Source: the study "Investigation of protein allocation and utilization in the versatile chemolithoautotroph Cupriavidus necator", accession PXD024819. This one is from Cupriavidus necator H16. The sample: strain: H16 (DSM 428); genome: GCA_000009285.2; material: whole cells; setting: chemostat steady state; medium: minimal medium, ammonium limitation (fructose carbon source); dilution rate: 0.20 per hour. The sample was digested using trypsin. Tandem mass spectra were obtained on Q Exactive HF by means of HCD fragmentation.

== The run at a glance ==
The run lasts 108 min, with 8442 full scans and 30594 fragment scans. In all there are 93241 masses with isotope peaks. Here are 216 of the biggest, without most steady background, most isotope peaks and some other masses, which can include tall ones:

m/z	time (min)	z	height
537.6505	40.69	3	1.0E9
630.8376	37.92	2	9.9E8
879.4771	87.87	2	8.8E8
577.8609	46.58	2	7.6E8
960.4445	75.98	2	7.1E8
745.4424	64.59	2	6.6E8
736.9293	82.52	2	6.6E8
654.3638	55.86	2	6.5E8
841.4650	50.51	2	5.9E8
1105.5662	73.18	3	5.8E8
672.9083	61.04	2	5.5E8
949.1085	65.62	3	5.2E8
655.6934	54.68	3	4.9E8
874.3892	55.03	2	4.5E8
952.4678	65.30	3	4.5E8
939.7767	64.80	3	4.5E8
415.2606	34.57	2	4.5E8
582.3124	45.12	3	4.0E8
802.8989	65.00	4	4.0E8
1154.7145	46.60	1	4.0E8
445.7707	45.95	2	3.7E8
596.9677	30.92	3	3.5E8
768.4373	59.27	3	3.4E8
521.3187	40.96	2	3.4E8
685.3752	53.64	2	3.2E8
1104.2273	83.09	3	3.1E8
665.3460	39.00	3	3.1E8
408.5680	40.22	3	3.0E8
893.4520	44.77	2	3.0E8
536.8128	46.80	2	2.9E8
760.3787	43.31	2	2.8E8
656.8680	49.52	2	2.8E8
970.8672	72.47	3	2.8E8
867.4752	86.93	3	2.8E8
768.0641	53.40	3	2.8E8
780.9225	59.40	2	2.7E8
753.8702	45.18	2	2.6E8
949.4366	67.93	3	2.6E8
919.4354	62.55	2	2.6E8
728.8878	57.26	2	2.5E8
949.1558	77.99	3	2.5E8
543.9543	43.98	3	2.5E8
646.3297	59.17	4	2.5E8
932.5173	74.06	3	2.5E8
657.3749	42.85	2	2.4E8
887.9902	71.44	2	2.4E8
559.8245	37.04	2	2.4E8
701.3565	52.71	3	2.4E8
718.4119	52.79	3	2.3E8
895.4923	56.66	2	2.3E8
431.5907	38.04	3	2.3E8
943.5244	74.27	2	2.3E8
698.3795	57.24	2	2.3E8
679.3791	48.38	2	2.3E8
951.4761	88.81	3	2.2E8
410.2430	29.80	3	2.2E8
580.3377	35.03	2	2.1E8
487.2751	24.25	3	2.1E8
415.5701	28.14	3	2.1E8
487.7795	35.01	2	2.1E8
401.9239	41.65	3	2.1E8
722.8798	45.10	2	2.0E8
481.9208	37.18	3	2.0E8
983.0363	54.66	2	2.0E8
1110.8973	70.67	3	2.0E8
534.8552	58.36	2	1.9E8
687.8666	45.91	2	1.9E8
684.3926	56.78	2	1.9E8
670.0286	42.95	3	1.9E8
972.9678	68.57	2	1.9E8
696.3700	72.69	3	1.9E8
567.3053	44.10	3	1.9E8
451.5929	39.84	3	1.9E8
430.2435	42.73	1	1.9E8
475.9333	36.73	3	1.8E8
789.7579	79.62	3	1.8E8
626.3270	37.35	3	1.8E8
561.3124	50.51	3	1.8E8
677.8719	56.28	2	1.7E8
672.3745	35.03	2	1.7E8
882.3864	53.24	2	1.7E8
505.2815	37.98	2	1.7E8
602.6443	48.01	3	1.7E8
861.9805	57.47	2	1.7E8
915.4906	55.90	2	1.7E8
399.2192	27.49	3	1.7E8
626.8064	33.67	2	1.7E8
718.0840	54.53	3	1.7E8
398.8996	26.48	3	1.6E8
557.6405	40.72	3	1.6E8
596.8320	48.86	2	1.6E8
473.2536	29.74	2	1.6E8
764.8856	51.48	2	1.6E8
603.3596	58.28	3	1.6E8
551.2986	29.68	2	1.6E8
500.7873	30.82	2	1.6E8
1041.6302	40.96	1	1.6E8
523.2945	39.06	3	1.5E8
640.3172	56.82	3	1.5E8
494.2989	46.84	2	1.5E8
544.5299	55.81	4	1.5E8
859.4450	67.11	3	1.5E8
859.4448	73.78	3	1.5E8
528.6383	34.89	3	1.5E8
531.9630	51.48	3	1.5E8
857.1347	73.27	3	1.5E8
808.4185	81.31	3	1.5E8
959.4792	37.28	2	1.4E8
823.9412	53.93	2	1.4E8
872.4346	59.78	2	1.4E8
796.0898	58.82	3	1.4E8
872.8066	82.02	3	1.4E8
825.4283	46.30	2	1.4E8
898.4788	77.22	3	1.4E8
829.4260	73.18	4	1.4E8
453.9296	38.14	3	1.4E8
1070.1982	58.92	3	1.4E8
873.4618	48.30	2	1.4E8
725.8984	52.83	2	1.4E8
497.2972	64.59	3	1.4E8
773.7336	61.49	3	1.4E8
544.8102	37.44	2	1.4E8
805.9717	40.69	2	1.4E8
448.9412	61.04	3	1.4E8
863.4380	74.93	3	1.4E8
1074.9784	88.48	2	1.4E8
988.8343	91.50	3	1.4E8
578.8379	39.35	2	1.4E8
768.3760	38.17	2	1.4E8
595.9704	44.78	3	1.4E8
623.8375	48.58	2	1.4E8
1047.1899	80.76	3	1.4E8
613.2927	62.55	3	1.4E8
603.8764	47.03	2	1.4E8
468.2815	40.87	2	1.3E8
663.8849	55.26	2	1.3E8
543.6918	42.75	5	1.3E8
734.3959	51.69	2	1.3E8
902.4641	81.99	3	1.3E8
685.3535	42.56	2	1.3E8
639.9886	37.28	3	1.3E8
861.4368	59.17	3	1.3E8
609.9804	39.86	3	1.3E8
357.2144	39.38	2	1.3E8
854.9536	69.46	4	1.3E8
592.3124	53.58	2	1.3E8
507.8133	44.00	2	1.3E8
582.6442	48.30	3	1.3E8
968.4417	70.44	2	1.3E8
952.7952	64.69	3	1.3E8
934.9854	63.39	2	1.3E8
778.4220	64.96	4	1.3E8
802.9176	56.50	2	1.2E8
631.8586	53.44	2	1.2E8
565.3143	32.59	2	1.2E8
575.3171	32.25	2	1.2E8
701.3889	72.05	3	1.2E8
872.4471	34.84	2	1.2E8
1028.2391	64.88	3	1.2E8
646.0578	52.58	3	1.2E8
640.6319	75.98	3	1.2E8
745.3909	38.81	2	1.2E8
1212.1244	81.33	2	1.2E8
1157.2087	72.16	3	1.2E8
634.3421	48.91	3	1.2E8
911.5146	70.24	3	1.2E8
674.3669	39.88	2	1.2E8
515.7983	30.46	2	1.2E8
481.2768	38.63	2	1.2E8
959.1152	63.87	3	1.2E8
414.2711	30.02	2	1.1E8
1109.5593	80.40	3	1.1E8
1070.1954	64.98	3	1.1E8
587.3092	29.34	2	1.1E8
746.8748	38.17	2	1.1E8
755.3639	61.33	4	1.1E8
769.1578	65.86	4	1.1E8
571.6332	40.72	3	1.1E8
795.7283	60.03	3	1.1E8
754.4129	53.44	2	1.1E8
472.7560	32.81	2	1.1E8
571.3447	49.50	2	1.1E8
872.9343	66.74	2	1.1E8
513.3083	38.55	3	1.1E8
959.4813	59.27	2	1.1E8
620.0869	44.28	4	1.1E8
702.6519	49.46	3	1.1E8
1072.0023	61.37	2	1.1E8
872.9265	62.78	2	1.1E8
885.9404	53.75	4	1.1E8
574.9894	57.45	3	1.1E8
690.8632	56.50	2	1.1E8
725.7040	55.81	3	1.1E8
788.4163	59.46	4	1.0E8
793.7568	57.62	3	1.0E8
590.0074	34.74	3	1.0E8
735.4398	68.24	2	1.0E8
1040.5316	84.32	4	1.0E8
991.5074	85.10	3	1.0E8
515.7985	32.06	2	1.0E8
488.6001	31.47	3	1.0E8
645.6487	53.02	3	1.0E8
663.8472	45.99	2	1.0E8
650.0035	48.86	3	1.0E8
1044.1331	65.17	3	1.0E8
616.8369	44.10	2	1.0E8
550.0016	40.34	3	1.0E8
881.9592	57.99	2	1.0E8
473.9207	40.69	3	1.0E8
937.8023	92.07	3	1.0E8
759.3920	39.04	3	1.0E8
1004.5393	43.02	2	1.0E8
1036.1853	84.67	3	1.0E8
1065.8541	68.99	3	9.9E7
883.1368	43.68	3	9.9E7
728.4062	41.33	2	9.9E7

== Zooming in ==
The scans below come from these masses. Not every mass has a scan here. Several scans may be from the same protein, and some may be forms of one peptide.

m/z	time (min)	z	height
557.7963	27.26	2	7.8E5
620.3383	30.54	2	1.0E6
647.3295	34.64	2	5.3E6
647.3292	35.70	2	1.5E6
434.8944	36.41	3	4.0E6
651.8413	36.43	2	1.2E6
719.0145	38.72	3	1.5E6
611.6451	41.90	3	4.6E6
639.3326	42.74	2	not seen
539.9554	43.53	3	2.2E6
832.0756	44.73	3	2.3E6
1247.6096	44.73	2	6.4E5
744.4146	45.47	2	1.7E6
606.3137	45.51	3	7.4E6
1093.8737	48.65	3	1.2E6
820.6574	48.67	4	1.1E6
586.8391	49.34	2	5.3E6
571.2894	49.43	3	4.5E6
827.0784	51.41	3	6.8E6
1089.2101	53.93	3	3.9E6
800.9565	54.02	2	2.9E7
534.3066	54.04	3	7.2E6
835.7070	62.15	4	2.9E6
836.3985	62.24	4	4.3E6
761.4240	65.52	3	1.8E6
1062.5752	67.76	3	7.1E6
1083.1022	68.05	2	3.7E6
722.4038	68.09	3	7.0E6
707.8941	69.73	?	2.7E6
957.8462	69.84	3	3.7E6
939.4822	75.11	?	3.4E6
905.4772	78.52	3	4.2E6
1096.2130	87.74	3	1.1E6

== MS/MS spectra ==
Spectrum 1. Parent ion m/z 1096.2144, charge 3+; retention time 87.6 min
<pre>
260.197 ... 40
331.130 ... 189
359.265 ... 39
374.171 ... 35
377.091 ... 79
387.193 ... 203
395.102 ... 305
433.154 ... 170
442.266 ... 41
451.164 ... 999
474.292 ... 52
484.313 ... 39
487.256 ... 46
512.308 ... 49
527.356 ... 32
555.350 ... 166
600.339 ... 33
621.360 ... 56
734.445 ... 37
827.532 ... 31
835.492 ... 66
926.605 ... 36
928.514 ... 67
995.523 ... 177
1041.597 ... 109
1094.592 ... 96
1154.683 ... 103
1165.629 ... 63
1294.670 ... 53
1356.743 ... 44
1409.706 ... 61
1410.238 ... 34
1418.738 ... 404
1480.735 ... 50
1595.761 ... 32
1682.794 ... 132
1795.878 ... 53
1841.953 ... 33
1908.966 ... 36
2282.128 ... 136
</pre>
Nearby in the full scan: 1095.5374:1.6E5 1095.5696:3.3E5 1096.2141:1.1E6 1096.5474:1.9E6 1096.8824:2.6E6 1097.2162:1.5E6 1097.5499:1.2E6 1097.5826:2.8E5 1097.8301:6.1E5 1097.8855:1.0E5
Interpreted peaks: none made
Plausible peptides: no peptide assigned

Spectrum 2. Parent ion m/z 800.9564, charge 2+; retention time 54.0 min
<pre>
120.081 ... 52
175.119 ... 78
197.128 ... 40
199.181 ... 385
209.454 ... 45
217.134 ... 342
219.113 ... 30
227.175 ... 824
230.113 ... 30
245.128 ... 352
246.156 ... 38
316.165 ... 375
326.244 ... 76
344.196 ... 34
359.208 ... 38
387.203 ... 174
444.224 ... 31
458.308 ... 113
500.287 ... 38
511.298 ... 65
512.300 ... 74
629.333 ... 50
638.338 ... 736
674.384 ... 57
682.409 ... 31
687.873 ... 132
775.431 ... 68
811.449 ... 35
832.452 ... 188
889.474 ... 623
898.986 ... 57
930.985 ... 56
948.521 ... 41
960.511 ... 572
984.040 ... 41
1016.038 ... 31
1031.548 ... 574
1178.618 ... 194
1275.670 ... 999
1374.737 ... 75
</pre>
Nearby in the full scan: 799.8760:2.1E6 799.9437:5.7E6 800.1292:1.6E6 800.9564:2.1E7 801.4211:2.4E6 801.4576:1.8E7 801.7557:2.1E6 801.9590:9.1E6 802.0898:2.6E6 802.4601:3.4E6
Interpreted peaks:
m/z 120.08: immonium F
m/z 175.12: y1
m/z 197.13: int(VP)
m/z 199.18: a2
m/z 217.13: int(PF-CO)
m/z 219.11: int(FA)
m/z 227.18: b2
m/z 245.13: int(PF)
m/z 246.16: y2
m/z 316.17: int(PFA)
m/z 326.24: b3
m/z 344.20: int(VPF)
m/z 387.20: int(PFAA)
m/z 444.22: int(PFAAG)
m/z 458.31: y4
m/z 629.33: y13-H2O++
m/z 638.34: y13++
m/z 674.38: y6
m/z 687.87: y14++
m/z 775.43: y7
m/z 832.45: y8
m/z 889.47: y9
m/z 960.51: y10
m/z 1031.55: y11
m/z 1178.62: y12
m/z 1275.67: y13
m/z 1374.74: y14
Plausible peptides:
  LIVPFAAGGTTDIVAR	99%

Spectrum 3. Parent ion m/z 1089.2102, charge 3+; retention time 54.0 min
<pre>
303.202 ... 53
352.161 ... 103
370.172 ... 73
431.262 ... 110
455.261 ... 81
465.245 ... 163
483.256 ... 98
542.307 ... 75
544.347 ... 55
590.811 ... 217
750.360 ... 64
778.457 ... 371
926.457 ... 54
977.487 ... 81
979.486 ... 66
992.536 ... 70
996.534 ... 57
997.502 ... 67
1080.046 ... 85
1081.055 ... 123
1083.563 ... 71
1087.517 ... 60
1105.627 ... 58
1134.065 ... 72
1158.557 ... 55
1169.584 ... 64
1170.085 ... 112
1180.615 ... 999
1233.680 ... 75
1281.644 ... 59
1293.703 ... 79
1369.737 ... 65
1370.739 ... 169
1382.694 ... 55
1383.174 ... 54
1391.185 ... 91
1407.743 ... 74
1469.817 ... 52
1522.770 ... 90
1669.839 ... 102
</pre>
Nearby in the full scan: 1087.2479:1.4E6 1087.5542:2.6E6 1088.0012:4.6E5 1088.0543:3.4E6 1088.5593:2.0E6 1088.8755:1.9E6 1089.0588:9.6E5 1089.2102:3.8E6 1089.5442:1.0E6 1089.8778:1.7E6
Interpreted peaks:
m/z 303.20: y3
m/z 352.16: b5-H2O
m/z 370.17: b5
m/z 431.26: y4
m/z 455.26: a6
m/z 465.25: b6-H2O
m/z 483.26: b6
m/z 544.35: y5
m/z 590.81: y11++
m/z 778.46: y7
m/z 926.46: b10
m/z 979.49: b11-H2O
m/z 996.53: y9
m/z 997.50: b11
m/z 1083.56: y10
m/z 1134.07: y21++
m/z 1169.58: y22++
m/z 1170.09: y22++ M+1
m/z 1180.62: y11
m/z 1281.64: b14
m/z 1293.70: y12
m/z 1391.19: y26++
m/z 1407.74: y13
m/z 1522.77: y14
m/z 1669.84: y15
Plausible peptides:
  GSGPALNDTLAGQVNAQFDNLPSSMPHIQVGK via the M+2 peak	99%

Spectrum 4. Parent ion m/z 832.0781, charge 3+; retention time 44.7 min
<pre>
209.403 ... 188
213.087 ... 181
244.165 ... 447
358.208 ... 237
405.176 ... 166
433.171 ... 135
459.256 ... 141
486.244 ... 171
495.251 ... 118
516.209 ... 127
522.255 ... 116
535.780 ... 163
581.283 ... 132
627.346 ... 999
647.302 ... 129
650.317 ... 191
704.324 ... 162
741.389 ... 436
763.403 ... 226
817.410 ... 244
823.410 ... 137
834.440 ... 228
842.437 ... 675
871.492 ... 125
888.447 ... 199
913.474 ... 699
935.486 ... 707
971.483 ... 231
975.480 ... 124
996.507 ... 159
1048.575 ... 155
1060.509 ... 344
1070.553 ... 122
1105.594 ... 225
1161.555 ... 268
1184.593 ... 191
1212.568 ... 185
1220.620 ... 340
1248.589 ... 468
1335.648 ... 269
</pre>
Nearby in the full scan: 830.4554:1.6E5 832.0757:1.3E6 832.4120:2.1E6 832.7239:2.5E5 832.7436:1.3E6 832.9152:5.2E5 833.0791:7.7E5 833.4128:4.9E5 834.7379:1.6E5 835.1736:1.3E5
Interpreted peaks:
m/z 213.09: int(PD)
m/z 244.17: y2
m/z 358.21: y3
m/z 433.17: int(PDGY)
m/z 459.26: y4
m/z 581.28: y11++
m/z 627.35: y6
m/z 647.30: int(PDGYTL)
m/z 741.39: y7
m/z 842.44: y8
m/z 913.47: y9
m/z 975.48: b10
m/z 996.51: y10-CH4SO
m/z 1060.51: y10
m/z 1161.56: y11
m/z 1184.59: y12-CH4SO
m/z 1248.59: y12
Plausible peptides:
  SAPDGYTLGIATVSTM(ox)ATNPATNPK	90%

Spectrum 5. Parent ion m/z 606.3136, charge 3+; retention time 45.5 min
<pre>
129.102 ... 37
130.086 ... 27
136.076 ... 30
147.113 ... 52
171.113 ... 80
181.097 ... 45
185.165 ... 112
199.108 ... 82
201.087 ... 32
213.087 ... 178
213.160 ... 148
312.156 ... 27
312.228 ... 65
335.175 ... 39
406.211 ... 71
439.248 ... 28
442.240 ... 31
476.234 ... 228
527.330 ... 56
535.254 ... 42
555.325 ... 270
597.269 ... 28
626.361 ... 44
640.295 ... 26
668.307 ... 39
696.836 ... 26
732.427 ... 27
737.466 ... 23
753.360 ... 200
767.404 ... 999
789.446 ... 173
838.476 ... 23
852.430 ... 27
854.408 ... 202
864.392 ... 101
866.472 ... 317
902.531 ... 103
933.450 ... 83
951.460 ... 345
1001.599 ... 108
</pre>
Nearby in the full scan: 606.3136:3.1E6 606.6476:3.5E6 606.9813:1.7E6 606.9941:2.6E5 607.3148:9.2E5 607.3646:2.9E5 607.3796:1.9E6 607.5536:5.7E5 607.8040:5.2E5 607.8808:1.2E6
Interpreted peaks:
m/z 129.10: y1-H2O
m/z 130.09: y1-NH3
m/z 147.11: y1
m/z 171.11: int(GL)
m/z 181.10: int(PT-H2O)
m/z 199.11: int(PT)
m/z 201.09: int(AE)
m/z 213.09: int(PD)
m/z 312.16: int(PDV)
m/z 335.18: y3
m/z 406.21: y4
m/z 442.24: b4
m/z 476.23: y9++
m/z 527.33: a5
m/z 535.25: y5
m/z 555.33: b5
m/z 753.36: y7
m/z 767.40: b7
m/z 838.48: a8
m/z 854.41: y8
m/z 866.47: b8
m/z 933.45: y9-H2O
m/z 951.46: y9
Plausible peptides:
  RVEGLPDVPTFAEAGMK	99%
Further peaks fit a co-eluting peptide: RIINEPTAAALAFGMDK, 3+, precursor 606.66. Ions: y5 597.27, b5 626.36, y6 668.31, y8 852.43

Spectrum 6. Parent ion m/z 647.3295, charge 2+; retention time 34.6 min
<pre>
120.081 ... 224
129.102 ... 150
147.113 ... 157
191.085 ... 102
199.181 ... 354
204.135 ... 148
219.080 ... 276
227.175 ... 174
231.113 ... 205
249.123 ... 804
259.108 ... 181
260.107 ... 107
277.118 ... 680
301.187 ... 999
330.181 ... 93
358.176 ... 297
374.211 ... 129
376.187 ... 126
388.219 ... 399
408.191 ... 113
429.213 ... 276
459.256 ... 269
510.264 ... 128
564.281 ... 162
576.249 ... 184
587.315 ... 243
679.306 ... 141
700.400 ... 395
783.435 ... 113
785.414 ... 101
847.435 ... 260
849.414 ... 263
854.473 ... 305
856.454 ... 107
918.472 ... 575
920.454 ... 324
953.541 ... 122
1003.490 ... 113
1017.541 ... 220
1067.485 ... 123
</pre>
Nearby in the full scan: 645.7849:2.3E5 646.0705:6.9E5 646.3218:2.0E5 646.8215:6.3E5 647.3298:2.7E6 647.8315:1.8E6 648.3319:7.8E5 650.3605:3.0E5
Interpreted peaks:
m/z 120.08: immonium F
m/z 129.10: y1-H2O
m/z 147.11: y1
m/z 191.09: int(AM(ox)-CO)
m/z 204.14: y2
m/z 219.08: int(AM(ox))
m/z 249.12: a2
m/z 259.11: b2-H2O
m/z 277.12: b2
m/z 301.19: y3
m/z 358.18: b3-H2O
m/z 376.19: b3
m/z 388.22: y4
m/z 429.21: b4-H2O
m/z 459.26: y5
m/z 576.25: b5-H2O
m/z 587.32: y6
m/z 700.40: y7
m/z 783.44: y8-CH4SO
m/z 847.44: y8
m/z 854.47: y9-CH4SO
m/z 918.47: y9
m/z 953.54: y10-CH4SO
m/z 1017.54: y10
Plausible peptides:
  EFVAM(ox)LQASPGK	99%

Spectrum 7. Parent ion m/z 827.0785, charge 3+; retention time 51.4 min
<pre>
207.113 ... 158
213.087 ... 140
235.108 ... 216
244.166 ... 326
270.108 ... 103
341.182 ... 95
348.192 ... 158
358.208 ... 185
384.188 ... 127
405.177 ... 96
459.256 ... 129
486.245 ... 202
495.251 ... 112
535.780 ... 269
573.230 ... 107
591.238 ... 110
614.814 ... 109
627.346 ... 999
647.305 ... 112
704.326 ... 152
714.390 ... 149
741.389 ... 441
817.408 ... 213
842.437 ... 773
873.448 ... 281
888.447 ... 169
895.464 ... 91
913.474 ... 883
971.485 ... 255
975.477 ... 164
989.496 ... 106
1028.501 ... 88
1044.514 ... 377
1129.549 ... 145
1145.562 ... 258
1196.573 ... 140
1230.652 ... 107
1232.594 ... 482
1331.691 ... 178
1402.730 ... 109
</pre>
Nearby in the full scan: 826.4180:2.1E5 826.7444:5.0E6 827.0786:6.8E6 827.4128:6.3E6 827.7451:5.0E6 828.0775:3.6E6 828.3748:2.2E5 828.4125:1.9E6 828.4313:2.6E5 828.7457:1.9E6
Interpreted peaks:
m/z 213.09: int(PD)
m/z 244.17: y2
m/z 270.11: int(PDG)
m/z 341.18: y3-NH3
m/z 358.21: y3
m/z 384.19: int(ATNP)
m/z 405.18: int(TMAT)
m/z 459.26: y4
m/z 573.23: b6-H2O
m/z 591.24: b6
m/z 627.35: y6
m/z 647.31: int(PDGYTL)
m/z 741.39: y7
m/z 842.44: y8
m/z 895.46: y9-H2O
m/z 913.47: y9
m/z 975.48: b10
m/z 1028.50: b11-H2O
m/z 1044.51: y10
m/z 1129.55: b12-H2O
m/z 1145.56: y11
m/z 1232.59: y12
Plausible peptides:
  SAPDGYTLGIATVSTMATNPATNPK via the M+1 peak	98%

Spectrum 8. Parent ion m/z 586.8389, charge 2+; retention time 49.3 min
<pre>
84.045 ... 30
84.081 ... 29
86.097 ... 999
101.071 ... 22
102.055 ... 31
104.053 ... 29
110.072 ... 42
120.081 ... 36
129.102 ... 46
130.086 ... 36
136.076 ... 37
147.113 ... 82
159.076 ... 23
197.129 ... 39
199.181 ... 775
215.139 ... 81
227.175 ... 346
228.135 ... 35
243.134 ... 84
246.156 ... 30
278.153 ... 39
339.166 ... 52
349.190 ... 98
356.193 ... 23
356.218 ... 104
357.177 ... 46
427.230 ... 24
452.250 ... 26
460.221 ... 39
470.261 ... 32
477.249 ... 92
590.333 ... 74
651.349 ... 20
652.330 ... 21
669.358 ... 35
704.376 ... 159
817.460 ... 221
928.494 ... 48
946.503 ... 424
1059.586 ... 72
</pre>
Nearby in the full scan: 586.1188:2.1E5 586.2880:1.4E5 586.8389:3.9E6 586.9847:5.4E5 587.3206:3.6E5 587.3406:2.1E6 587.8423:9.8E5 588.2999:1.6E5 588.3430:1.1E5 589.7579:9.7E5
Interpreted peaks:
m/z 84.05: immonium E-H2O
m/z 84.08: immonium K-NH3
m/z 86.10: immonium L/I
m/z 101.07: immonium Q
m/z 102.06: immonium E
m/z 104.05: immonium M
m/z 129.10: y1-H2O
m/z 130.09: y1-NH3
m/z 147.11: y1
m/z 199.18: a2
m/z 215.14: int(LE-CO)
m/z 227.18: b2
m/z 228.14: int(LN)
m/z 243.13: int(LE)
m/z 278.15: y2
m/z 339.17: int(ELN-H2O)
m/z 349.19: y3
m/z 356.19: int(NLQ)
m/z 356.22: b3
m/z 357.18: int(ELN)
m/z 427.23: int(NLQA)
m/z 460.22: y4-NH3
m/z 470.26: int(LELN)
m/z 477.25: y4
m/z 590.33: y5
m/z 704.38: y6
m/z 817.46: y7
m/z 928.49: y8-H2O
m/z 946.50: y8
m/z 1059.59: y9
Plausible peptides:
  LLELNLQAMK	99%

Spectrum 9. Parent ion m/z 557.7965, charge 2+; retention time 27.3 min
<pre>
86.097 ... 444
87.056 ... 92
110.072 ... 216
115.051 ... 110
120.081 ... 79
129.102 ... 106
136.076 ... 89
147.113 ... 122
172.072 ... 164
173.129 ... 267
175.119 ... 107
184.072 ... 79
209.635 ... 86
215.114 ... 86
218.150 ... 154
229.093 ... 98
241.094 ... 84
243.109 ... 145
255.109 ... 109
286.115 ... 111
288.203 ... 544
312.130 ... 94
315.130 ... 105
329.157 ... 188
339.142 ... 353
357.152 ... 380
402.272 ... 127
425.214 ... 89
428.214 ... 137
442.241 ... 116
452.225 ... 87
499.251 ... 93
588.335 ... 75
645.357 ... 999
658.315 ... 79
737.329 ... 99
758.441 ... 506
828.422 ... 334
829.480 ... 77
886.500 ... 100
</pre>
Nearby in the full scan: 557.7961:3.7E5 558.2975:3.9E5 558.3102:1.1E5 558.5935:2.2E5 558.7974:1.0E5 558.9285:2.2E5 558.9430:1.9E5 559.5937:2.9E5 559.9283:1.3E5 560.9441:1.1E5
Interpreted peaks:
m/z 86.10: immonium L/I
m/z 87.06: a2
m/z 115.05: b2
m/z 129.10: y1-H2O
m/z 147.11: y1
m/z 172.07: b3
m/z 218.15: y2
m/z 229.09: b4
m/z 243.11: int(GGGA)
m/z 286.12: b5
m/z 315.13: int(GADA)
m/z 329.16: a6
m/z 339.14: b6-H2O
m/z 357.15: b6
m/z 402.27: y4
m/z 452.23: b7-H2O
m/z 588.34: y6
m/z 645.36: y7
m/z 758.44: y8
m/z 829.48: y9
m/z 886.50: y10
Plausible peptides:
  GGGGGAIGADALAK	99%

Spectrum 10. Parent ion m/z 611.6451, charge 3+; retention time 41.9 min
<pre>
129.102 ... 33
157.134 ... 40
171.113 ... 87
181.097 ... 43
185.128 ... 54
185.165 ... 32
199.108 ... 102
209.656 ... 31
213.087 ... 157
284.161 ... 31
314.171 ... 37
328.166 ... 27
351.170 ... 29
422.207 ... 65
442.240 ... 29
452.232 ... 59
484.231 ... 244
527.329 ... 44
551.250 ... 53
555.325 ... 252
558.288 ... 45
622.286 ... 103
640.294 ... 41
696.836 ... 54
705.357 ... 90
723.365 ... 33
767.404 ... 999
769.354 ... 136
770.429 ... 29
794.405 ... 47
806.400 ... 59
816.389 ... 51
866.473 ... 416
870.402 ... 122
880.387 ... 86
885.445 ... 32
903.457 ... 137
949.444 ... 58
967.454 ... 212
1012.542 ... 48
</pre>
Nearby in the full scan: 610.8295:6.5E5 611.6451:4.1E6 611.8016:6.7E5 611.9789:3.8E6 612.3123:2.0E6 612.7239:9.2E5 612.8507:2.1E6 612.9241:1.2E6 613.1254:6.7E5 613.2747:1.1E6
Relative to scan 5, the neutral mass is about 15.99 Da heavier. The peaks in common include scan 5's b4, b5, b7 and b8. Shifted by that mass: that scan's y3 to 351.17, y4 to 422.21, y5 to 551.25, y7 to 769.35, y8 to 870.40.
Interpreted peaks:
m/z 129.10: y1-H2O
m/z 171.11: int(GL)
m/z 181.10: int(PT-H2O)
m/z 199.11: int(PT)
m/z 213.09: int(PD)
m/z 351.17: y3
m/z 422.21: y4
m/z 442.24: b4
m/z 452.23: y9-CH4SO++
m/z 484.23: y9++
m/z 527.33: a5
m/z 551.25: y5
m/z 555.33: b5
m/z 558.29: y6-CH4SO
m/z 622.29: y6
m/z 705.36: y7-CH4SO
m/z 767.40: b7
m/z 769.35: y7
m/z 806.40: y8-CH4SO
m/z 866.47: b8
m/z 870.40: y8
m/z 903.46: y9-CH4SO
m/z 949.44: y9-H2O
m/z 967.45: y9
Plausible peptides:
  RVEGLPDVPTFAEAGM(ox)K	99%

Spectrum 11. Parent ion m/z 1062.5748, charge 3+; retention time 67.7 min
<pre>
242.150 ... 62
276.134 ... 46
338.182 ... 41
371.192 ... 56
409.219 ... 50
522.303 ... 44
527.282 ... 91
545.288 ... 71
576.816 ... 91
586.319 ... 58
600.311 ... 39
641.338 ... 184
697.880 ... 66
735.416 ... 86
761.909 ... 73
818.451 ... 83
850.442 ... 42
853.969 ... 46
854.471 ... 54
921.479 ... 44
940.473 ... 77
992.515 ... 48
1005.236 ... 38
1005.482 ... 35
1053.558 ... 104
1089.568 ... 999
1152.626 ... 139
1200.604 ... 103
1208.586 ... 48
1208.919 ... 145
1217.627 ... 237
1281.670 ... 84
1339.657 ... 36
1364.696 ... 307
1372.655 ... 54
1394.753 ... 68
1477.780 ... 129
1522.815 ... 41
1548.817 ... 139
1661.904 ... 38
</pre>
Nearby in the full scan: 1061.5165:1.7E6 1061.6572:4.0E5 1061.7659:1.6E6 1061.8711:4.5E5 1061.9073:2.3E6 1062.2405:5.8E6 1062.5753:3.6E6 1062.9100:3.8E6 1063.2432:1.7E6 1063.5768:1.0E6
Interpreted peaks:
m/z 242.15: int(LQ)
m/z 276.13: int(FQ)
m/z 338.18: y2
m/z 371.19: int(QEL)
m/z 409.22: y3
m/z 522.30: y4
m/z 527.28: b10++
m/z 545.29: y10++
m/z 576.82: b11++
m/z 586.32: b6
m/z 600.31: y11-H2O++
m/z 641.34: b12++
m/z 697.88: b13++
m/z 735.42: y6
m/z 761.91: b14++
m/z 818.45: b15++
m/z 850.44: y7
m/z 853.97: b16++
m/z 854.47: b16++ M+1
m/z 921.48: y8
m/z 940.47: b9
m/z 992.52: y9
m/z 1053.56: b10
m/z 1089.57: y10
m/z 1152.63: b11
m/z 1200.60: y11-NH3
m/z 1217.63: y11
m/z 1281.67: b12
m/z 1364.70: y12
m/z 1394.75: b13
m/z 1477.78: y13
m/z 1522.82: b14
m/z 1548.82: y14
m/z 1661.90: y15
Plausible peptides:
  ALSAKDPQELVELQIALFQPAADNVLAYR via the M+2 peak	99%

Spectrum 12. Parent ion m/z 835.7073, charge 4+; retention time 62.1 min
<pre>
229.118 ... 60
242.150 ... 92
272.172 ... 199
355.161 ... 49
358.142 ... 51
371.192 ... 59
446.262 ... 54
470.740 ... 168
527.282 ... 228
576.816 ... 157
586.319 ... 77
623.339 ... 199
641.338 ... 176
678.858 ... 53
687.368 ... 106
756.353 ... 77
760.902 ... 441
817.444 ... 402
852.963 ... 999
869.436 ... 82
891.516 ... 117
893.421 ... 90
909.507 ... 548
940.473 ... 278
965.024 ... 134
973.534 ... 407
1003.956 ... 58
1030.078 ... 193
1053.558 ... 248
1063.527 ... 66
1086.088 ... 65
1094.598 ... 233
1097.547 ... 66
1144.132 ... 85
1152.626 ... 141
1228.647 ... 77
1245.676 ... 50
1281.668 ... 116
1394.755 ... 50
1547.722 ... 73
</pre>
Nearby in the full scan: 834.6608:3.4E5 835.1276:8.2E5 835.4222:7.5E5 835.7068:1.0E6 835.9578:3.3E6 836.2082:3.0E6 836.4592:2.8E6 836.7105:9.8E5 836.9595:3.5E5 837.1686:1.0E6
Interpreted peaks:
m/z 229.12: int(VE)
m/z 242.15: int(LQ)
m/z 355.16: int(PQE)
m/z 371.19: int(QEL)
m/z 446.26: y7++
m/z 470.74: b9++
m/z 527.28: b10++
m/z 576.82: b11++
m/z 586.32: b6
m/z 623.34: y11++
m/z 641.34: b12++
m/z 678.86: y12-NH3++
m/z 687.37: y12++
m/z 760.90: y13++
m/z 817.44: y14++
m/z 852.96: y15++
m/z 891.52: y7
m/z 909.51: y16++
m/z 940.47: b9
m/z 965.02: y17-NH3++
m/z 973.53: y17++
m/z 1030.08: y18++
m/z 1053.56: b10
m/z 1086.09: y19-NH3++
m/z 1094.60: y19++
m/z 1144.13: y20++
m/z 1152.63: b11
m/z 1228.65: y11-NH3
m/z 1245.68: y11
m/z 1281.67: b12
m/z 1394.76: b13
Plausible peptides:
  ALSAKDPQELVELQIALFQPAADNVLAYRR	90%

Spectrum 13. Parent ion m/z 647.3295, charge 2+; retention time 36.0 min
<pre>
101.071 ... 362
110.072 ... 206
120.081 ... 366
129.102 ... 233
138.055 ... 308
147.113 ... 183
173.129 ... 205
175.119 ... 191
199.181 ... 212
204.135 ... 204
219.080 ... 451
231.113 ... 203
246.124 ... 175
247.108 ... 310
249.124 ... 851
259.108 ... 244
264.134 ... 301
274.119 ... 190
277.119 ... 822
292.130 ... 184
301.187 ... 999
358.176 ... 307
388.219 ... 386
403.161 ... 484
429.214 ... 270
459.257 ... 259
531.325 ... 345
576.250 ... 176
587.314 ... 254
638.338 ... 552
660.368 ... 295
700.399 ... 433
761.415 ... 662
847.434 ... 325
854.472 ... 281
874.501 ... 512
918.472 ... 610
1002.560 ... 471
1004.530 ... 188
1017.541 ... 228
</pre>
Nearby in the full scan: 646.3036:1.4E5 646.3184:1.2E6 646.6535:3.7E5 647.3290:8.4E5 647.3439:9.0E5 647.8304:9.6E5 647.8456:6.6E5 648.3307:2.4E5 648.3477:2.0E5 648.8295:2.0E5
The same precursor as scan 6. Shared peaks include scan 6's y3, y4, y5, y6, y7, y8, y9 and y10.
Interpreted peaks:
m/z 101.07: immonium Q
m/z 120.08: immonium F
m/z 129.10: y1-H2O
m/z 147.11: y1
m/z 204.14: y2
m/z 219.08: int(AM(ox))
m/z 249.12: a2
m/z 259.11: b2-H2O
m/z 277.12: b2
m/z 301.19: y3
m/z 358.18: b3-H2O
m/z 388.22: y4
m/z 429.21: b4-H2O
m/z 459.26: y5
m/z 576.25: b5-H2O
m/z 587.31: y6
m/z 700.40: y7
m/z 847.43: y8
m/z 854.47: y9-CH4SO
m/z 918.47: y9
m/z 1017.54: y10
Plausible peptides:
  EFVAM(ox)LQASPGK	99%

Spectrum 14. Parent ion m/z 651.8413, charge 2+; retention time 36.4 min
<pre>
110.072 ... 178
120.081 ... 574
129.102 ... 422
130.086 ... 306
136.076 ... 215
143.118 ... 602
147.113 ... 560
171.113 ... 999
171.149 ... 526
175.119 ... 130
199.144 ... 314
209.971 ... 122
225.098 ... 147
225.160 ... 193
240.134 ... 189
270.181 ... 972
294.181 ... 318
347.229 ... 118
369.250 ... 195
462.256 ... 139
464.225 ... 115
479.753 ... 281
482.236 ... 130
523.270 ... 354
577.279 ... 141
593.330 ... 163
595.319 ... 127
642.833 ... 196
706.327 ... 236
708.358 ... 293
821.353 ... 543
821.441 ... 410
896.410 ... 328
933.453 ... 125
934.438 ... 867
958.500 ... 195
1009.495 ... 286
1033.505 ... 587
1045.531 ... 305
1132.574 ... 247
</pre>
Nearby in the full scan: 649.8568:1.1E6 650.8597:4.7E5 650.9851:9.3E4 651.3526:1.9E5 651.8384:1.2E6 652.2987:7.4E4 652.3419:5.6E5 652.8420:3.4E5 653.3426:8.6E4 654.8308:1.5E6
Interpreted peaks:
m/z 110.07: immonium H
m/z 120.08: immonium F
m/z 129.10: y1-H2O
m/z 130.09: y1-NH3
m/z 147.11: y1
m/z 225.10: int(SH)
m/z 240.13: b3-H2O
m/z 294.18: y2
m/z 464.23: b5-H2O
m/z 479.75: y8++
m/z 482.24: b5
m/z 523.27: y9++
m/z 593.33: y5
m/z 595.32: b6
m/z 642.83: parent-H2O++
m/z 708.36: y6
m/z 821.44: y7
m/z 896.41: b9
m/z 958.50: y8
m/z 1009.50: b10
m/z 1045.53: y9
Plausible peptides:
  GSISHLDGELFK	98%

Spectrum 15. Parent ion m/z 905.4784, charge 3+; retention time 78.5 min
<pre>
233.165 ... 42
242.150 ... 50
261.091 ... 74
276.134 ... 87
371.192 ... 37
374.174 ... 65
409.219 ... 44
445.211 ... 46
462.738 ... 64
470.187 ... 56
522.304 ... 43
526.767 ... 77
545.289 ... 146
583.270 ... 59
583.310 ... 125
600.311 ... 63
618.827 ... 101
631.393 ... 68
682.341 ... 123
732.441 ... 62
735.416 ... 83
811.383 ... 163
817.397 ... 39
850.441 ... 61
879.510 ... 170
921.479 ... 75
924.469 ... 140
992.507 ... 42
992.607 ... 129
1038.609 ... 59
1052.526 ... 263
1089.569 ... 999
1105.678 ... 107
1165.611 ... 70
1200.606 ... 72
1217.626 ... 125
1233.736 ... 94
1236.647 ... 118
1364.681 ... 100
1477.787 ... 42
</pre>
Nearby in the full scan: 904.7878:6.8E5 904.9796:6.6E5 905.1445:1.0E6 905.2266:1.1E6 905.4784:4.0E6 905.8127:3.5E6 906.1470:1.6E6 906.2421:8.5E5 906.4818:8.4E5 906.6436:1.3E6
Interpreted peaks:
m/z 242.15: int(LQ)
m/z 276.13: int(FQ)
m/z 371.19: int(QEL)
m/z 409.22: y3
m/z 470.19: b4
m/z 522.30: y4
m/z 545.29: y10++
m/z 583.27: b5
m/z 600.31: y11-H2O++
m/z 682.34: b6
m/z 735.42: y6
m/z 811.38: b7
m/z 850.44: y7
m/z 921.48: y8
m/z 924.47: b8
m/z 992.51: y9
m/z 1052.53: b9
m/z 1089.57: y10
m/z 1165.61: b10
m/z 1200.61: y11-NH3
m/z 1217.63: y11
m/z 1236.65: b11
m/z 1477.79: y13
Plausible peptides:
  DPQELVELQIALFQPAADNVLAYR via the M+1 peak	98%

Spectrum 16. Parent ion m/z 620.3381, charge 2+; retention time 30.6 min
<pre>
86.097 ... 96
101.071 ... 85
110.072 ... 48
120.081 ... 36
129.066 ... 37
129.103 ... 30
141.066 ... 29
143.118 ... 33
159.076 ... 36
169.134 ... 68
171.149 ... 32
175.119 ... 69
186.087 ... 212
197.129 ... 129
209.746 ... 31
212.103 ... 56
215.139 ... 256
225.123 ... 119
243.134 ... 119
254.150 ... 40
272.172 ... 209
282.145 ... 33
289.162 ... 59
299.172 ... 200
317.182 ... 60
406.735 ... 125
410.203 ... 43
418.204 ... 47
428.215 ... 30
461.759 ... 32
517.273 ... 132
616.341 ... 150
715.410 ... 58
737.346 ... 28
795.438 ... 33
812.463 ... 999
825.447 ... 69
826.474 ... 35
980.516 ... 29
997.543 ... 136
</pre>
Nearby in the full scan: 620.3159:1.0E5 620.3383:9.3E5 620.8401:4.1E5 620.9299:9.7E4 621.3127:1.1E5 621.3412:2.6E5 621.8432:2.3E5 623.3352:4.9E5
Interpreted peaks:
m/z 86.10: immonium L/I
m/z 101.07: immonium Q
m/z 169.13: int(PV-CO)
m/z 175.12: y1
m/z 186.09: int(GQ)
m/z 197.13: int(PV)
m/z 215.14: a2
m/z 225.12: b2-H2O
m/z 243.13: b2
m/z 282.15: b3-H2O
m/z 289.16: y2
m/z 299.17: int(LGQ)
m/z 406.74: y7++
m/z 410.20: b4-H2O
m/z 418.20: y3
m/z 428.22: b4
m/z 461.76: y8-H2O++
m/z 517.27: y4
m/z 616.34: y5
m/z 715.41: y6
m/z 795.44: y7-NH3
m/z 812.46: y7
m/z 980.52: y9-NH3
m/z 997.54: y9
Plausible peptides:
  ELGQPVVVENR	99%

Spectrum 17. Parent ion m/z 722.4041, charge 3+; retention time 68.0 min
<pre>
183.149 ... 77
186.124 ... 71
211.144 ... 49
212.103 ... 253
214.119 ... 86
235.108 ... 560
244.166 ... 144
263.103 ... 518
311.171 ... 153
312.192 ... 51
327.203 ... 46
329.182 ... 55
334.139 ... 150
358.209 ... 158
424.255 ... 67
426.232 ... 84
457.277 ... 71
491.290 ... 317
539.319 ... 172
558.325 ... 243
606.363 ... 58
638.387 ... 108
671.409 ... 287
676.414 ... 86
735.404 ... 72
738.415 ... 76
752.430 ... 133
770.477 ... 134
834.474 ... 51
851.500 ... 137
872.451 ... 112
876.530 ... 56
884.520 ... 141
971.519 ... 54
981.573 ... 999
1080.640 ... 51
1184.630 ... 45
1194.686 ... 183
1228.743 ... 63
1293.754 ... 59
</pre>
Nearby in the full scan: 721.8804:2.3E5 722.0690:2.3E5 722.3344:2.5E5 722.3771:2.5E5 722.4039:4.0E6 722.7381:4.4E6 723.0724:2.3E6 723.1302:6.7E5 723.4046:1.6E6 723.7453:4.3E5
Interpreted peaks:
m/z 183.15: int(PI-CO)
m/z 186.12: int(VN-CO)
m/z 211.14: int(PI)
m/z 212.10: int(PN)
m/z 214.12: int(VN)
m/z 235.11: a2
m/z 244.17: y2
m/z 263.10: b2
m/z 311.17: int(NVP)
m/z 312.19: int(PIT)
m/z 327.20: y6-H2O++
m/z 329.18: int(ITN)
m/z 334.14: b3
m/z 358.21: y3
m/z 424.26: int(PNVL)
m/z 426.23: int(PITN)
m/z 457.28: y4
m/z 491.29: y9++
m/z 539.32: int(PITNL)
m/z 558.33: y5
m/z 638.39: int(PITNLV)
m/z 671.41: y6
m/z 752.43: y14-NH3++
m/z 770.48: y7
m/z 872.45: b8
m/z 884.52: y8
m/z 971.52: b9
m/z 981.57: y9
m/z 1080.64: y10
m/z 1184.63: b11
m/z 1194.69: y11
m/z 1293.75: y12
Plausible peptides:
  DFAPITNLVNVPNVLTVNPK	99%

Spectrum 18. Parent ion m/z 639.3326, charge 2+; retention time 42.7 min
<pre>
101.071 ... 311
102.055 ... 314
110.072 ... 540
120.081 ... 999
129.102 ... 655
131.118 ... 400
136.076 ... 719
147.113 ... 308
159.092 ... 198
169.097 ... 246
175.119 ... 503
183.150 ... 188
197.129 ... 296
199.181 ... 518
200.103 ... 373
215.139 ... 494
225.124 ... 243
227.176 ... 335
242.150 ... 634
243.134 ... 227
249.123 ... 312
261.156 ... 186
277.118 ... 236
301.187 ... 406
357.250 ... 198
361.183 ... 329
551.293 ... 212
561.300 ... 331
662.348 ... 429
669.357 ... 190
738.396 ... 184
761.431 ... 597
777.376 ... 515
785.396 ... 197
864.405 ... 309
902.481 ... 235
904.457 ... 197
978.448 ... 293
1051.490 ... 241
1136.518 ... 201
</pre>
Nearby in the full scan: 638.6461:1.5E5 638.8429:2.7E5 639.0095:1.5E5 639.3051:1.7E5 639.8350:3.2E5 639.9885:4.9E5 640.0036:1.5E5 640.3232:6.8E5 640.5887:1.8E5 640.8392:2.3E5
Against scan 6, the neutral mass is about 15.99 Da lighter. Shared peaks include that scan's b2, y1 and y3. Shifted by that mass: scan 6's y9 to 902.48.
Interpreted peaks:
m/z 101.07: immonium Q
m/z 102.06: a1
m/z 120.08: immonium F
m/z 129.10: y1-H2O
m/z 147.11: y1
m/z 249.12: a2
m/z 277.12: b2
m/z 301.19: y3
m/z 902.48: y9
Plausible peptides:
  EFVAMLQASPGK	90%

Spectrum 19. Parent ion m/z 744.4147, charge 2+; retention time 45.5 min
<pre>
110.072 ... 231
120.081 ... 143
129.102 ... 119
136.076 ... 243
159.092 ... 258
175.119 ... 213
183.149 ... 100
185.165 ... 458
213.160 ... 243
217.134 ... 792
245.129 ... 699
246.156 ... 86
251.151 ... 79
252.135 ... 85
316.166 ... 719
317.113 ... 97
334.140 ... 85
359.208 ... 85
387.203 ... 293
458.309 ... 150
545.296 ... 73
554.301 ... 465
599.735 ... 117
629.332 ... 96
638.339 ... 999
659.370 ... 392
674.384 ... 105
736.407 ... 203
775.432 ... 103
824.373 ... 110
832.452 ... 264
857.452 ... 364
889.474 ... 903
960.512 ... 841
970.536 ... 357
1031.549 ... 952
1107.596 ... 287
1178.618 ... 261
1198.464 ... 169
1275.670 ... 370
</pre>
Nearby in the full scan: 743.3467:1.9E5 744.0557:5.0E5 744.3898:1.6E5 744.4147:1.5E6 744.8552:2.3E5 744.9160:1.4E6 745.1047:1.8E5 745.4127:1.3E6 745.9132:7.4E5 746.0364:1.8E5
Compared with scan 2, this peptide measures about 113.08 Da lighter. Recurring here: that scan's y7, y8, y9, y10, y11, y12, y13 and y13++. Moved by the same mass: scan 2's b3 to 213.16 (b2 here).
Interpreted peaks:
m/z 120.08: immonium F
m/z 175.12: y1
m/z 185.17: a2
m/z 213.16: b2
m/z 217.13: int(PF-CO)
m/z 245.13: int(PF)
m/z 246.16: y2
m/z 316.17: int(PFA)
m/z 387.20: int(PFAA)
m/z 458.31: y4
m/z 629.33: y13-H2O++
m/z 638.34: y13++
m/z 674.38: y6
m/z 775.43: y7
m/z 832.45: y8
m/z 889.47: y9
m/z 960.51: y10
m/z 1031.55: y11
m/z 1178.62: y12
m/z 1275.67: y13
Plausible peptides:
  IVPFAAGGTTDIVAR	99%

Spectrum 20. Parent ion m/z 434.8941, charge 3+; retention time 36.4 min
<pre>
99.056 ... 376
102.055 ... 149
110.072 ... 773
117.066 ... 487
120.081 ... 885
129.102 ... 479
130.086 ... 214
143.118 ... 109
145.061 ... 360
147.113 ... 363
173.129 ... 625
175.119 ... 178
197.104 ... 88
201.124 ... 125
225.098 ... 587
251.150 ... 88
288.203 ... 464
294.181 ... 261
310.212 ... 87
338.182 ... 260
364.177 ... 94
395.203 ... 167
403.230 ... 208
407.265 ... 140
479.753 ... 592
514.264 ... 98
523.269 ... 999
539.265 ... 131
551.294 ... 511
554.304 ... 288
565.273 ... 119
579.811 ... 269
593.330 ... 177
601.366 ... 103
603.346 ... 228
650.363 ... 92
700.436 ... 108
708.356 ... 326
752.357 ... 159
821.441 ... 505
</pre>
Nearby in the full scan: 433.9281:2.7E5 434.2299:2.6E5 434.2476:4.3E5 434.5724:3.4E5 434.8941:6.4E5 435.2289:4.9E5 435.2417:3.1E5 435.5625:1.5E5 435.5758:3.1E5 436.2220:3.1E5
The same neutral mass as scan 14, in a different charge state and at about the same time. The peaks in common include scan 14's y1, y2, y5, y6, y7, y8++ and y9++.
Interpreted peaks:
m/z 102.06: immonium E
m/z 110.07: immonium H
m/z 117.07: a2
m/z 120.08: immonium F
m/z 129.10: y1-H2O
m/z 130.09: y1-NH3
m/z 145.06: b2
m/z 147.11: y1
m/z 173.13: int(SI-CO)
m/z 197.10: int(SH-CO)
m/z 201.12: int(SI)
m/z 225.10: int(SH)
m/z 251.15: int(HL)
m/z 294.18: y2
m/z 338.18: int(ISH)
m/z 407.27: y3
m/z 479.75: y8++
m/z 514.26: y9-H2O++
m/z 523.27: y9++
m/z 579.81: y10++
m/z 593.33: y5
m/z 708.36: y6
m/z 821.44: y7
Plausible peptides:
  GSISHLDGELFK	99%

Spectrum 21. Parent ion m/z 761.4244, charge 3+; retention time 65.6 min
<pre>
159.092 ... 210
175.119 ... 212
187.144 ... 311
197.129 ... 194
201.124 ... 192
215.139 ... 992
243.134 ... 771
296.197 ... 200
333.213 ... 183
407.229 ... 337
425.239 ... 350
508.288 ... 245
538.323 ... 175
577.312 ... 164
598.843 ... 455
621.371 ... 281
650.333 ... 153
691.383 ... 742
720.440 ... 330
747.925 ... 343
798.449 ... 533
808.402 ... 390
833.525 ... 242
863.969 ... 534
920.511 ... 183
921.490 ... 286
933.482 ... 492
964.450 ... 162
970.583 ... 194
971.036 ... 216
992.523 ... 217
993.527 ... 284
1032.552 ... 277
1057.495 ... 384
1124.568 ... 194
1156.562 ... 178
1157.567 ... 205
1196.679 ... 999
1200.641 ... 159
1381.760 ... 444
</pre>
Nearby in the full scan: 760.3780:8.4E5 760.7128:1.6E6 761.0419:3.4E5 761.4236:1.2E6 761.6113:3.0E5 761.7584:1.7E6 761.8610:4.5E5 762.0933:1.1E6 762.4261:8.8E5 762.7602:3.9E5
Interpreted peaks:
m/z 175.12: y1
m/z 201.12: int(VT)
m/z 215.14: a2
m/z 243.13: b2
m/z 425.24: b4-H2O
m/z 508.29: y4
m/z 538.32: b5-H2O
m/z 598.84: y10++
m/z 621.37: y5
m/z 691.38: y13++
m/z 720.44: y6
m/z 747.93: y14++
m/z 798.45: y15++
m/z 833.53: y7
m/z 863.97: y16++
m/z 920.51: y17++
m/z 970.58: y8
m/z 971.04: y18++
m/z 1196.68: y10
m/z 1381.76: y13
Plausible peptides:
  ELVTLMTLGGAPEHLVLGYLR	99%

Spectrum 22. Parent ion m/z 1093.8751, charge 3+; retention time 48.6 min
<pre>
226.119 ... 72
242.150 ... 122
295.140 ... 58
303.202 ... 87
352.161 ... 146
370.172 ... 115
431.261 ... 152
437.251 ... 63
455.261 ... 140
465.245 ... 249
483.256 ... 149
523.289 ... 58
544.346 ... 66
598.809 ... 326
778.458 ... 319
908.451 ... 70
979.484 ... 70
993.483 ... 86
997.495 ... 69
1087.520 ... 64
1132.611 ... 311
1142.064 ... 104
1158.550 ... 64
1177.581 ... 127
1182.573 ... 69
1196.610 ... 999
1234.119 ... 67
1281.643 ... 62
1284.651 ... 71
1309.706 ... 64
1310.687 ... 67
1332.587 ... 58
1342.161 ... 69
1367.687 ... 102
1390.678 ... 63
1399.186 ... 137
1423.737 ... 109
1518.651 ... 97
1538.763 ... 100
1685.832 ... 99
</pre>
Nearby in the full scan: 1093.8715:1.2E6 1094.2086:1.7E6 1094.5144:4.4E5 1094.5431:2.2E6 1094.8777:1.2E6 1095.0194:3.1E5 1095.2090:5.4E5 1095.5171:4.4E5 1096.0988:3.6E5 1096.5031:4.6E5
Interpreted peaks:
m/z 226.12: int(GPA)
m/z 242.15: int(IQ)
m/z 303.20: y3
m/z 352.16: b5-H2O
m/z 370.17: b5
m/z 431.26: y4
m/z 455.26: a6
m/z 465.25: b6-H2O
m/z 483.26: b6
m/z 544.35: y5
m/z 598.81: y11++
m/z 778.46: y7
m/z 908.45: b10-H2O
m/z 979.48: b11-H2O
m/z 997.50: b11
m/z 1132.61: y11-CH4SO
m/z 1142.06: y21++
m/z 1177.58: y22++
m/z 1182.57: b13
m/z 1196.61: y11
m/z 1234.12: y23++
m/z 1281.64: b14
m/z 1284.65: y24++
m/z 1342.16: y25++
m/z 1390.68: y26-NH3++
m/z 1399.19: y26++
m/z 1423.74: y13
m/z 1538.76: y14
m/z 1685.83: y15
Plausible peptides:
  GSGPALNDTLAGQVNAQFDNLPSSM(ox)PHIQVGK	99%

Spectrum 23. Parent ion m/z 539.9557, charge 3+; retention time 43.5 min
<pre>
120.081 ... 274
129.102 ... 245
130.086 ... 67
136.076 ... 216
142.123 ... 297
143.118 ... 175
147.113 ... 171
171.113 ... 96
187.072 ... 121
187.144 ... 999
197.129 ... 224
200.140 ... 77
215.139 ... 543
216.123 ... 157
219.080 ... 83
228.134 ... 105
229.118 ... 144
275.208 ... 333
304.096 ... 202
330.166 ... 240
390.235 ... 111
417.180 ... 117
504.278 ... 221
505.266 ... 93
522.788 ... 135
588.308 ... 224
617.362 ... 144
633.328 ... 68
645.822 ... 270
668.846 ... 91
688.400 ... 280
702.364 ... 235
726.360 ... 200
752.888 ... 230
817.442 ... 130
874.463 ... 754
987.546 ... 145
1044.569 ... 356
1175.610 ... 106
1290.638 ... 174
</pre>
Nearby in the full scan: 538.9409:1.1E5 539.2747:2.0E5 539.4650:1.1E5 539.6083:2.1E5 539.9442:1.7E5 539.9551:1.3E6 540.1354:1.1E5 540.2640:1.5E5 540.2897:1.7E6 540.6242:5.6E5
Interpreted peaks: none made
Plausible peptides: unidentified

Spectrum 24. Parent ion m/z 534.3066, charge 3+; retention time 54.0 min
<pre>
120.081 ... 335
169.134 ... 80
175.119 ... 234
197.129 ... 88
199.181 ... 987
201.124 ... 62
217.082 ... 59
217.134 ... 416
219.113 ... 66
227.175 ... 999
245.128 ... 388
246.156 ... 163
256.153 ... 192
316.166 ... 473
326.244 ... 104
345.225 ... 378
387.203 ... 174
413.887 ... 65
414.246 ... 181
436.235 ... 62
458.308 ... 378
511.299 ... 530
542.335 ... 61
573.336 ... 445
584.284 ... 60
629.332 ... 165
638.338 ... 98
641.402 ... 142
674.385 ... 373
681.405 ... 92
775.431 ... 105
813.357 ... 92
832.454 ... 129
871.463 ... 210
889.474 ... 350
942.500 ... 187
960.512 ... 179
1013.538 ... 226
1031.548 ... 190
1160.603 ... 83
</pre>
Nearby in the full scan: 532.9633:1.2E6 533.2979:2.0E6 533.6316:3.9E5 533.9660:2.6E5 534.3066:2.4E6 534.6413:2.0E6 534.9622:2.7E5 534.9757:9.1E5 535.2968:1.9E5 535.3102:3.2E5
The same neutral mass as scan 2, in a different charge state and at about the same time. The peaks in common include that scan's y4, y6, y7, y8, y9, y10, y11 and y13++.
Interpreted peaks:
m/z 120.08: immonium F
m/z 169.13: int(VP-CO)
m/z 175.12: y1
m/z 197.13: int(VP)
m/z 199.18: a2
m/z 217.08: int(TD)
m/z 217.13: int(PF-CO)
m/z 219.11: int(FA)
m/z 227.18: b2
m/z 245.13: int(PF)
m/z 246.16: y2
m/z 316.17: int(PFA)
m/z 326.24: b3
m/z 345.23: y3
m/z 387.20: int(PFAA)
m/z 436.24: y9-H2O++
m/z 458.31: y4
m/z 573.34: y5
m/z 629.33: y13-H2O++
m/z 638.34: y13++
m/z 641.40: b6
m/z 674.39: y6
m/z 775.43: y7
m/z 832.45: y8
m/z 871.46: y9-H2O
m/z 889.47: y9
m/z 942.50: y10-H2O
m/z 960.51: y10
m/z 1013.54: y11-H2O
m/z 1031.55: y11
m/z 1160.60: y12-H2O
Plausible peptides:
  LIVPFAAGGTTDIVAR	99%

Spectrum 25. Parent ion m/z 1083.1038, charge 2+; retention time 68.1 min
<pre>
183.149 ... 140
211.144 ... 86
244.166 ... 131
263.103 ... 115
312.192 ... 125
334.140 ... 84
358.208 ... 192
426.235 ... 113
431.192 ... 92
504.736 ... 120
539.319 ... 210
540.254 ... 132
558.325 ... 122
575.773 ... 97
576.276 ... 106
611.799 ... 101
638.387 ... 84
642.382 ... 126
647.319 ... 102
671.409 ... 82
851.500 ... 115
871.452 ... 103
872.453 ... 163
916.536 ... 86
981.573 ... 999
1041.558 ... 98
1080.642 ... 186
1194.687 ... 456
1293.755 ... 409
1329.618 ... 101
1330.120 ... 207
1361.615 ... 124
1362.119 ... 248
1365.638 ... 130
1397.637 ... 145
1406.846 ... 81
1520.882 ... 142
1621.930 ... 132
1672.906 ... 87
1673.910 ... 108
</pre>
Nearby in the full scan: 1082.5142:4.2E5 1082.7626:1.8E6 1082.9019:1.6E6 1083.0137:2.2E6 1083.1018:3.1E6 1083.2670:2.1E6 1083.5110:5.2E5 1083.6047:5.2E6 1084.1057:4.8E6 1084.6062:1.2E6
The same neutral mass as scan 17, in a different charge state and at about the same time. The peaks in common include scan 17's y2, y3, y5, y6, y9, y10, y11 and y12.
Interpreted peaks:
m/z 183.15: int(PI-CO)
m/z 211.14: int(PI)
m/z 244.17: y2
m/z 263.10: b2
m/z 312.19: int(PIT)
m/z 334.14: b3
m/z 358.21: y3
m/z 426.24: int(PITN)
m/z 431.19: b4
m/z 539.32: int(PITNL)
m/z 558.33: y5
m/z 638.39: int(PITNLV)
m/z 671.41: y6
m/z 872.45: b8
m/z 916.54: y17++
m/z 981.57: y9
m/z 1080.64: y10
m/z 1194.69: y11
m/z 1293.76: y12
m/z 1406.85: y13
m/z 1520.88: y14
m/z 1621.93: y15
Plausible peptides:
  DFAPITNLVNVPNVLTVNPK	99%

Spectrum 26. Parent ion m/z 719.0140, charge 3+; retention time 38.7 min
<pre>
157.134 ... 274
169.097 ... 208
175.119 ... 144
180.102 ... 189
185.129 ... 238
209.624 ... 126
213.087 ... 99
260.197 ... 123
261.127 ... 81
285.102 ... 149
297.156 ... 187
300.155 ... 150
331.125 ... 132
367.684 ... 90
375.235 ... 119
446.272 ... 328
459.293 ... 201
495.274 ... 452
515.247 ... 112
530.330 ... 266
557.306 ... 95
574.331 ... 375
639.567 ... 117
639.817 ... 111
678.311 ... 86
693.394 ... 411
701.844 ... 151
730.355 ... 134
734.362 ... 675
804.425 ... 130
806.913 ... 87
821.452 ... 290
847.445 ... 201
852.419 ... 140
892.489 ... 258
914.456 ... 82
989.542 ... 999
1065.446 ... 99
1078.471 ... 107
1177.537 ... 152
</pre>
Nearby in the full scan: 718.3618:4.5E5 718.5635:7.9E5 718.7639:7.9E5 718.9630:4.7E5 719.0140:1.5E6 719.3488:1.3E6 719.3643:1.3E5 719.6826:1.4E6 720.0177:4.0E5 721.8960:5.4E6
Interpreted peaks:
m/z 157.13: a2
m/z 169.10: int(PA)
m/z 185.13: b2
m/z 260.20: y2
m/z 297.16: int(PAQ)
m/z 300.16: b3
m/z 331.13: int(ADSG)
m/z 459.29: y4
m/z 495.27: y9++
m/z 515.25: b6
m/z 530.33: y5
m/z 678.31: b7
m/z 693.39: y6
m/z 804.43: y7-NH3
m/z 821.45: y7
m/z 892.49: y8
m/z 989.54: y9
m/z 1065.45: b11
Plausible peptides:
  LADSGAYTDGNTPAQYAAQIK	99%
Further peaks fit a co-eluting peptide: HM(ox)VLAAAETHPDIPIVLHQDHGSSPAIC(cam)QASIR, 5+, precursor 718.36. Ions: y1 175.12, b2 285.10, y3 375.24, y4 446.27, y5 574.33, y6 734.36, y7 847.45

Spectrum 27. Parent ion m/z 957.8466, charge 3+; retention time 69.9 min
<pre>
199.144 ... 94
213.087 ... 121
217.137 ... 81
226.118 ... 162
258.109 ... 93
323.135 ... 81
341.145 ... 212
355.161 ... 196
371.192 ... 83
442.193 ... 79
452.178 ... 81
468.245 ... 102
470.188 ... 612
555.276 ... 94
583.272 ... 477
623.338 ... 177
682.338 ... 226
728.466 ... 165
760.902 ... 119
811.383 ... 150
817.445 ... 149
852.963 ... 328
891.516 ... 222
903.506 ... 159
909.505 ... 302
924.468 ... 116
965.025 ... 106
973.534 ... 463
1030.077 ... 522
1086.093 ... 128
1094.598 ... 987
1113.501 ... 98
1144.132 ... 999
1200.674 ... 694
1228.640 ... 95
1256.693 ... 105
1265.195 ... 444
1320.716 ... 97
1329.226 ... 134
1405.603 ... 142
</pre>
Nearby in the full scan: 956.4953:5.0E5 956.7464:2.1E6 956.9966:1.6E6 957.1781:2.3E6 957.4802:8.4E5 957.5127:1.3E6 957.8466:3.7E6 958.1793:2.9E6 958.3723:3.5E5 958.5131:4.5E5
Interpreted peaks:
m/z 213.09: b2
m/z 226.12: int(PQ)
m/z 258.11: int(QE)
m/z 323.14: b3-H2O
m/z 341.15: b3
m/z 355.16: int(PQE)
m/z 371.19: int(QEL)
m/z 442.19: a4
m/z 452.18: b4-H2O
m/z 468.25: int(PQEL)
m/z 470.19: b4
m/z 555.28: a5
m/z 583.27: b5
m/z 623.34: y11++
m/z 682.34: b6
m/z 760.90: y13++
m/z 811.38: b7
m/z 817.45: y14++
m/z 852.96: y15++
m/z 891.52: y7
m/z 909.51: y16++
m/z 924.47: b8
m/z 965.03: y17-NH3++
m/z 973.53: y17++
m/z 1030.08: y18++
m/z 1086.09: y19-NH3++
m/z 1094.60: y19++
m/z 1144.13: y20++
m/z 1200.67: y21++
m/z 1228.64: y11-NH3
m/z 1256.69: y22-NH3++
m/z 1265.20: y22++
m/z 1320.72: y23-NH3++
m/z 1329.23: y23++
Plausible peptides:
  DPQELVELQIALFQPAADNVLAYRR via the M+2 peak	99%

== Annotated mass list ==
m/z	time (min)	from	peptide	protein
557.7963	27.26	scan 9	GGGGGAIGADALAK	Probable extra-cytoplasmic solute receptor (Q0KBX3)
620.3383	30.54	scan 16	ELGQPVVVENR	Probable extra-cytoplasmic solute receptor (Q0KBX3)
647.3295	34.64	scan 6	EFVAM(ox)LQASPGK	Probable extra-cytoplasmic solute receptor (Q0KBX3)
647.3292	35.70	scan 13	EFVAM(ox)LQASPGK	Probable extra-cytoplasmic solute receptor (Q0KBX3)
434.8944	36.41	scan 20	GSISHLDGELFK	Probable extra-cytoplasmic solute receptor (Q0KBX3)
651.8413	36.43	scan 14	GSISHLDGELFK	Probable extra-cytoplasmic solute receptor (Q0KBX3)
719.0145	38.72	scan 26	LADSGAYTDGNTPAQYAAQIK	Probable extra-cytoplasmic solute receptor (Q0KBX3)
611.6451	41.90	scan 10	RVEGLPDVPTFAEAGM(ox)K	Probable extra-cytoplasmic solute receptor (Q0KBX3)
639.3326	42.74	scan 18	EFVAMLQASPGK	Probable extra-cytoplasmic solute receptor (Q0KBX3)
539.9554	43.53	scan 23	unlabelled	-
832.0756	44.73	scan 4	SAPDGYTLGIATVSTM(ox)ATNPATNPK	Probable extra-cytoplasmic solute receptor (Q0KBX3)
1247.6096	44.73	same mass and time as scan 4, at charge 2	SAPDGYTLGIATVSTM(ox)ATNPATNPK	Probable extra-cytoplasmic solute receptor (Q0KBX3)
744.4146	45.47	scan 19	IVPFAAGGTTDIVAR	Probable extra-cytoplasmic solute receptor (Q0KBX3)
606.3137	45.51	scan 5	RVEGLPDVPTFAEAGMK	Probable extra-cytoplasmic solute receptor (Q0KBX3)
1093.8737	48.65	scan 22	GSGPALNDTLAGQVNAQFDNLPSSM(ox)PHIQVGK	Probable extra-cytoplasmic solute receptor (Q0KBX3)
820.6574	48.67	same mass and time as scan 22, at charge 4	GSGPALNDTLAGQVNAQFDNLPSSM(ox)PHIQVGK	Probable extra-cytoplasmic solute receptor (Q0KBX3)
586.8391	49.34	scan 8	LLELNLQAMK	phaP4
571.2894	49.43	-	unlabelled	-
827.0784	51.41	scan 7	SAPDGYTLGIATVSTMATNPATNPK via the M+1 peak	Probable extra-cytoplasmic solute receptor (Q0KBX3)
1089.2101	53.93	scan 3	GSGPALNDTLAGQVNAQFDNLPSSMPHIQVGK via the M+2 peak	Probable extra-cytoplasmic solute receptor (Q0KBX3)
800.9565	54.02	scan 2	LIVPFAAGGTTDIVAR	Probable extra-cytoplasmic solute receptor (Q0KBX3)
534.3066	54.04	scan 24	LIVPFAAGGTTDIVAR	Probable extra-cytoplasmic solute receptor (Q0KBX3)
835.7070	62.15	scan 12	ALSAKDPQELVELQIALFQPAADNVLAYRR	phaP4
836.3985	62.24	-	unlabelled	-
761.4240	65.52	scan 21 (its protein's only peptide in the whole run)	ELVTLMTLGGAPEHLVLGYLR	fdhD1 (rests on one peptide)
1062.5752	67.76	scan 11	ALSAKDPQELVELQIALFQPAADNVLAYR via the M+2 peak	phaP4
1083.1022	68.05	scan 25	DFAPITNLVNVPNVLTVNPK	Probable extra-cytoplasmic solute receptor (Q0KBX3)
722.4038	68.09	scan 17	DFAPITNLVNVPNVLTVNPK	Probable extra-cytoplasmic solute receptor (Q0KBX3)
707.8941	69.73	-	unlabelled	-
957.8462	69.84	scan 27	DPQELVELQIALFQPAADNVLAYRR via the M+2 peak	phaP4
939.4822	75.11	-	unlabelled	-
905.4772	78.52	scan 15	DPQELVELQIALFQPAADNVLAYR via the M+1 peak	phaP4
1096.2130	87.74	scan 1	unlabelled	-

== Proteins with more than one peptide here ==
- Scans 2, 3, 4, 5, 6, 7, 9, 10, 13, 14, 16, 17, 18, 19, 20, 22, 24, 25 and 26: 11 peptides of Probable extra-cytoplasmic solute receptor (H16_A1360, Q0KBX3). These scans cover residues 43-58, 67-116, 124-143, 151-162, 171-182, 196-227, 238-254 and 295-315 of its 333 residues.
- Scans 8, 11, 12, 15 and 27: 5 peptides of Phasin (PHA-granule associated protein) (phaP4, Q0JZM1). These scans cover residues 34-43 and 56-85 of its 189 residues.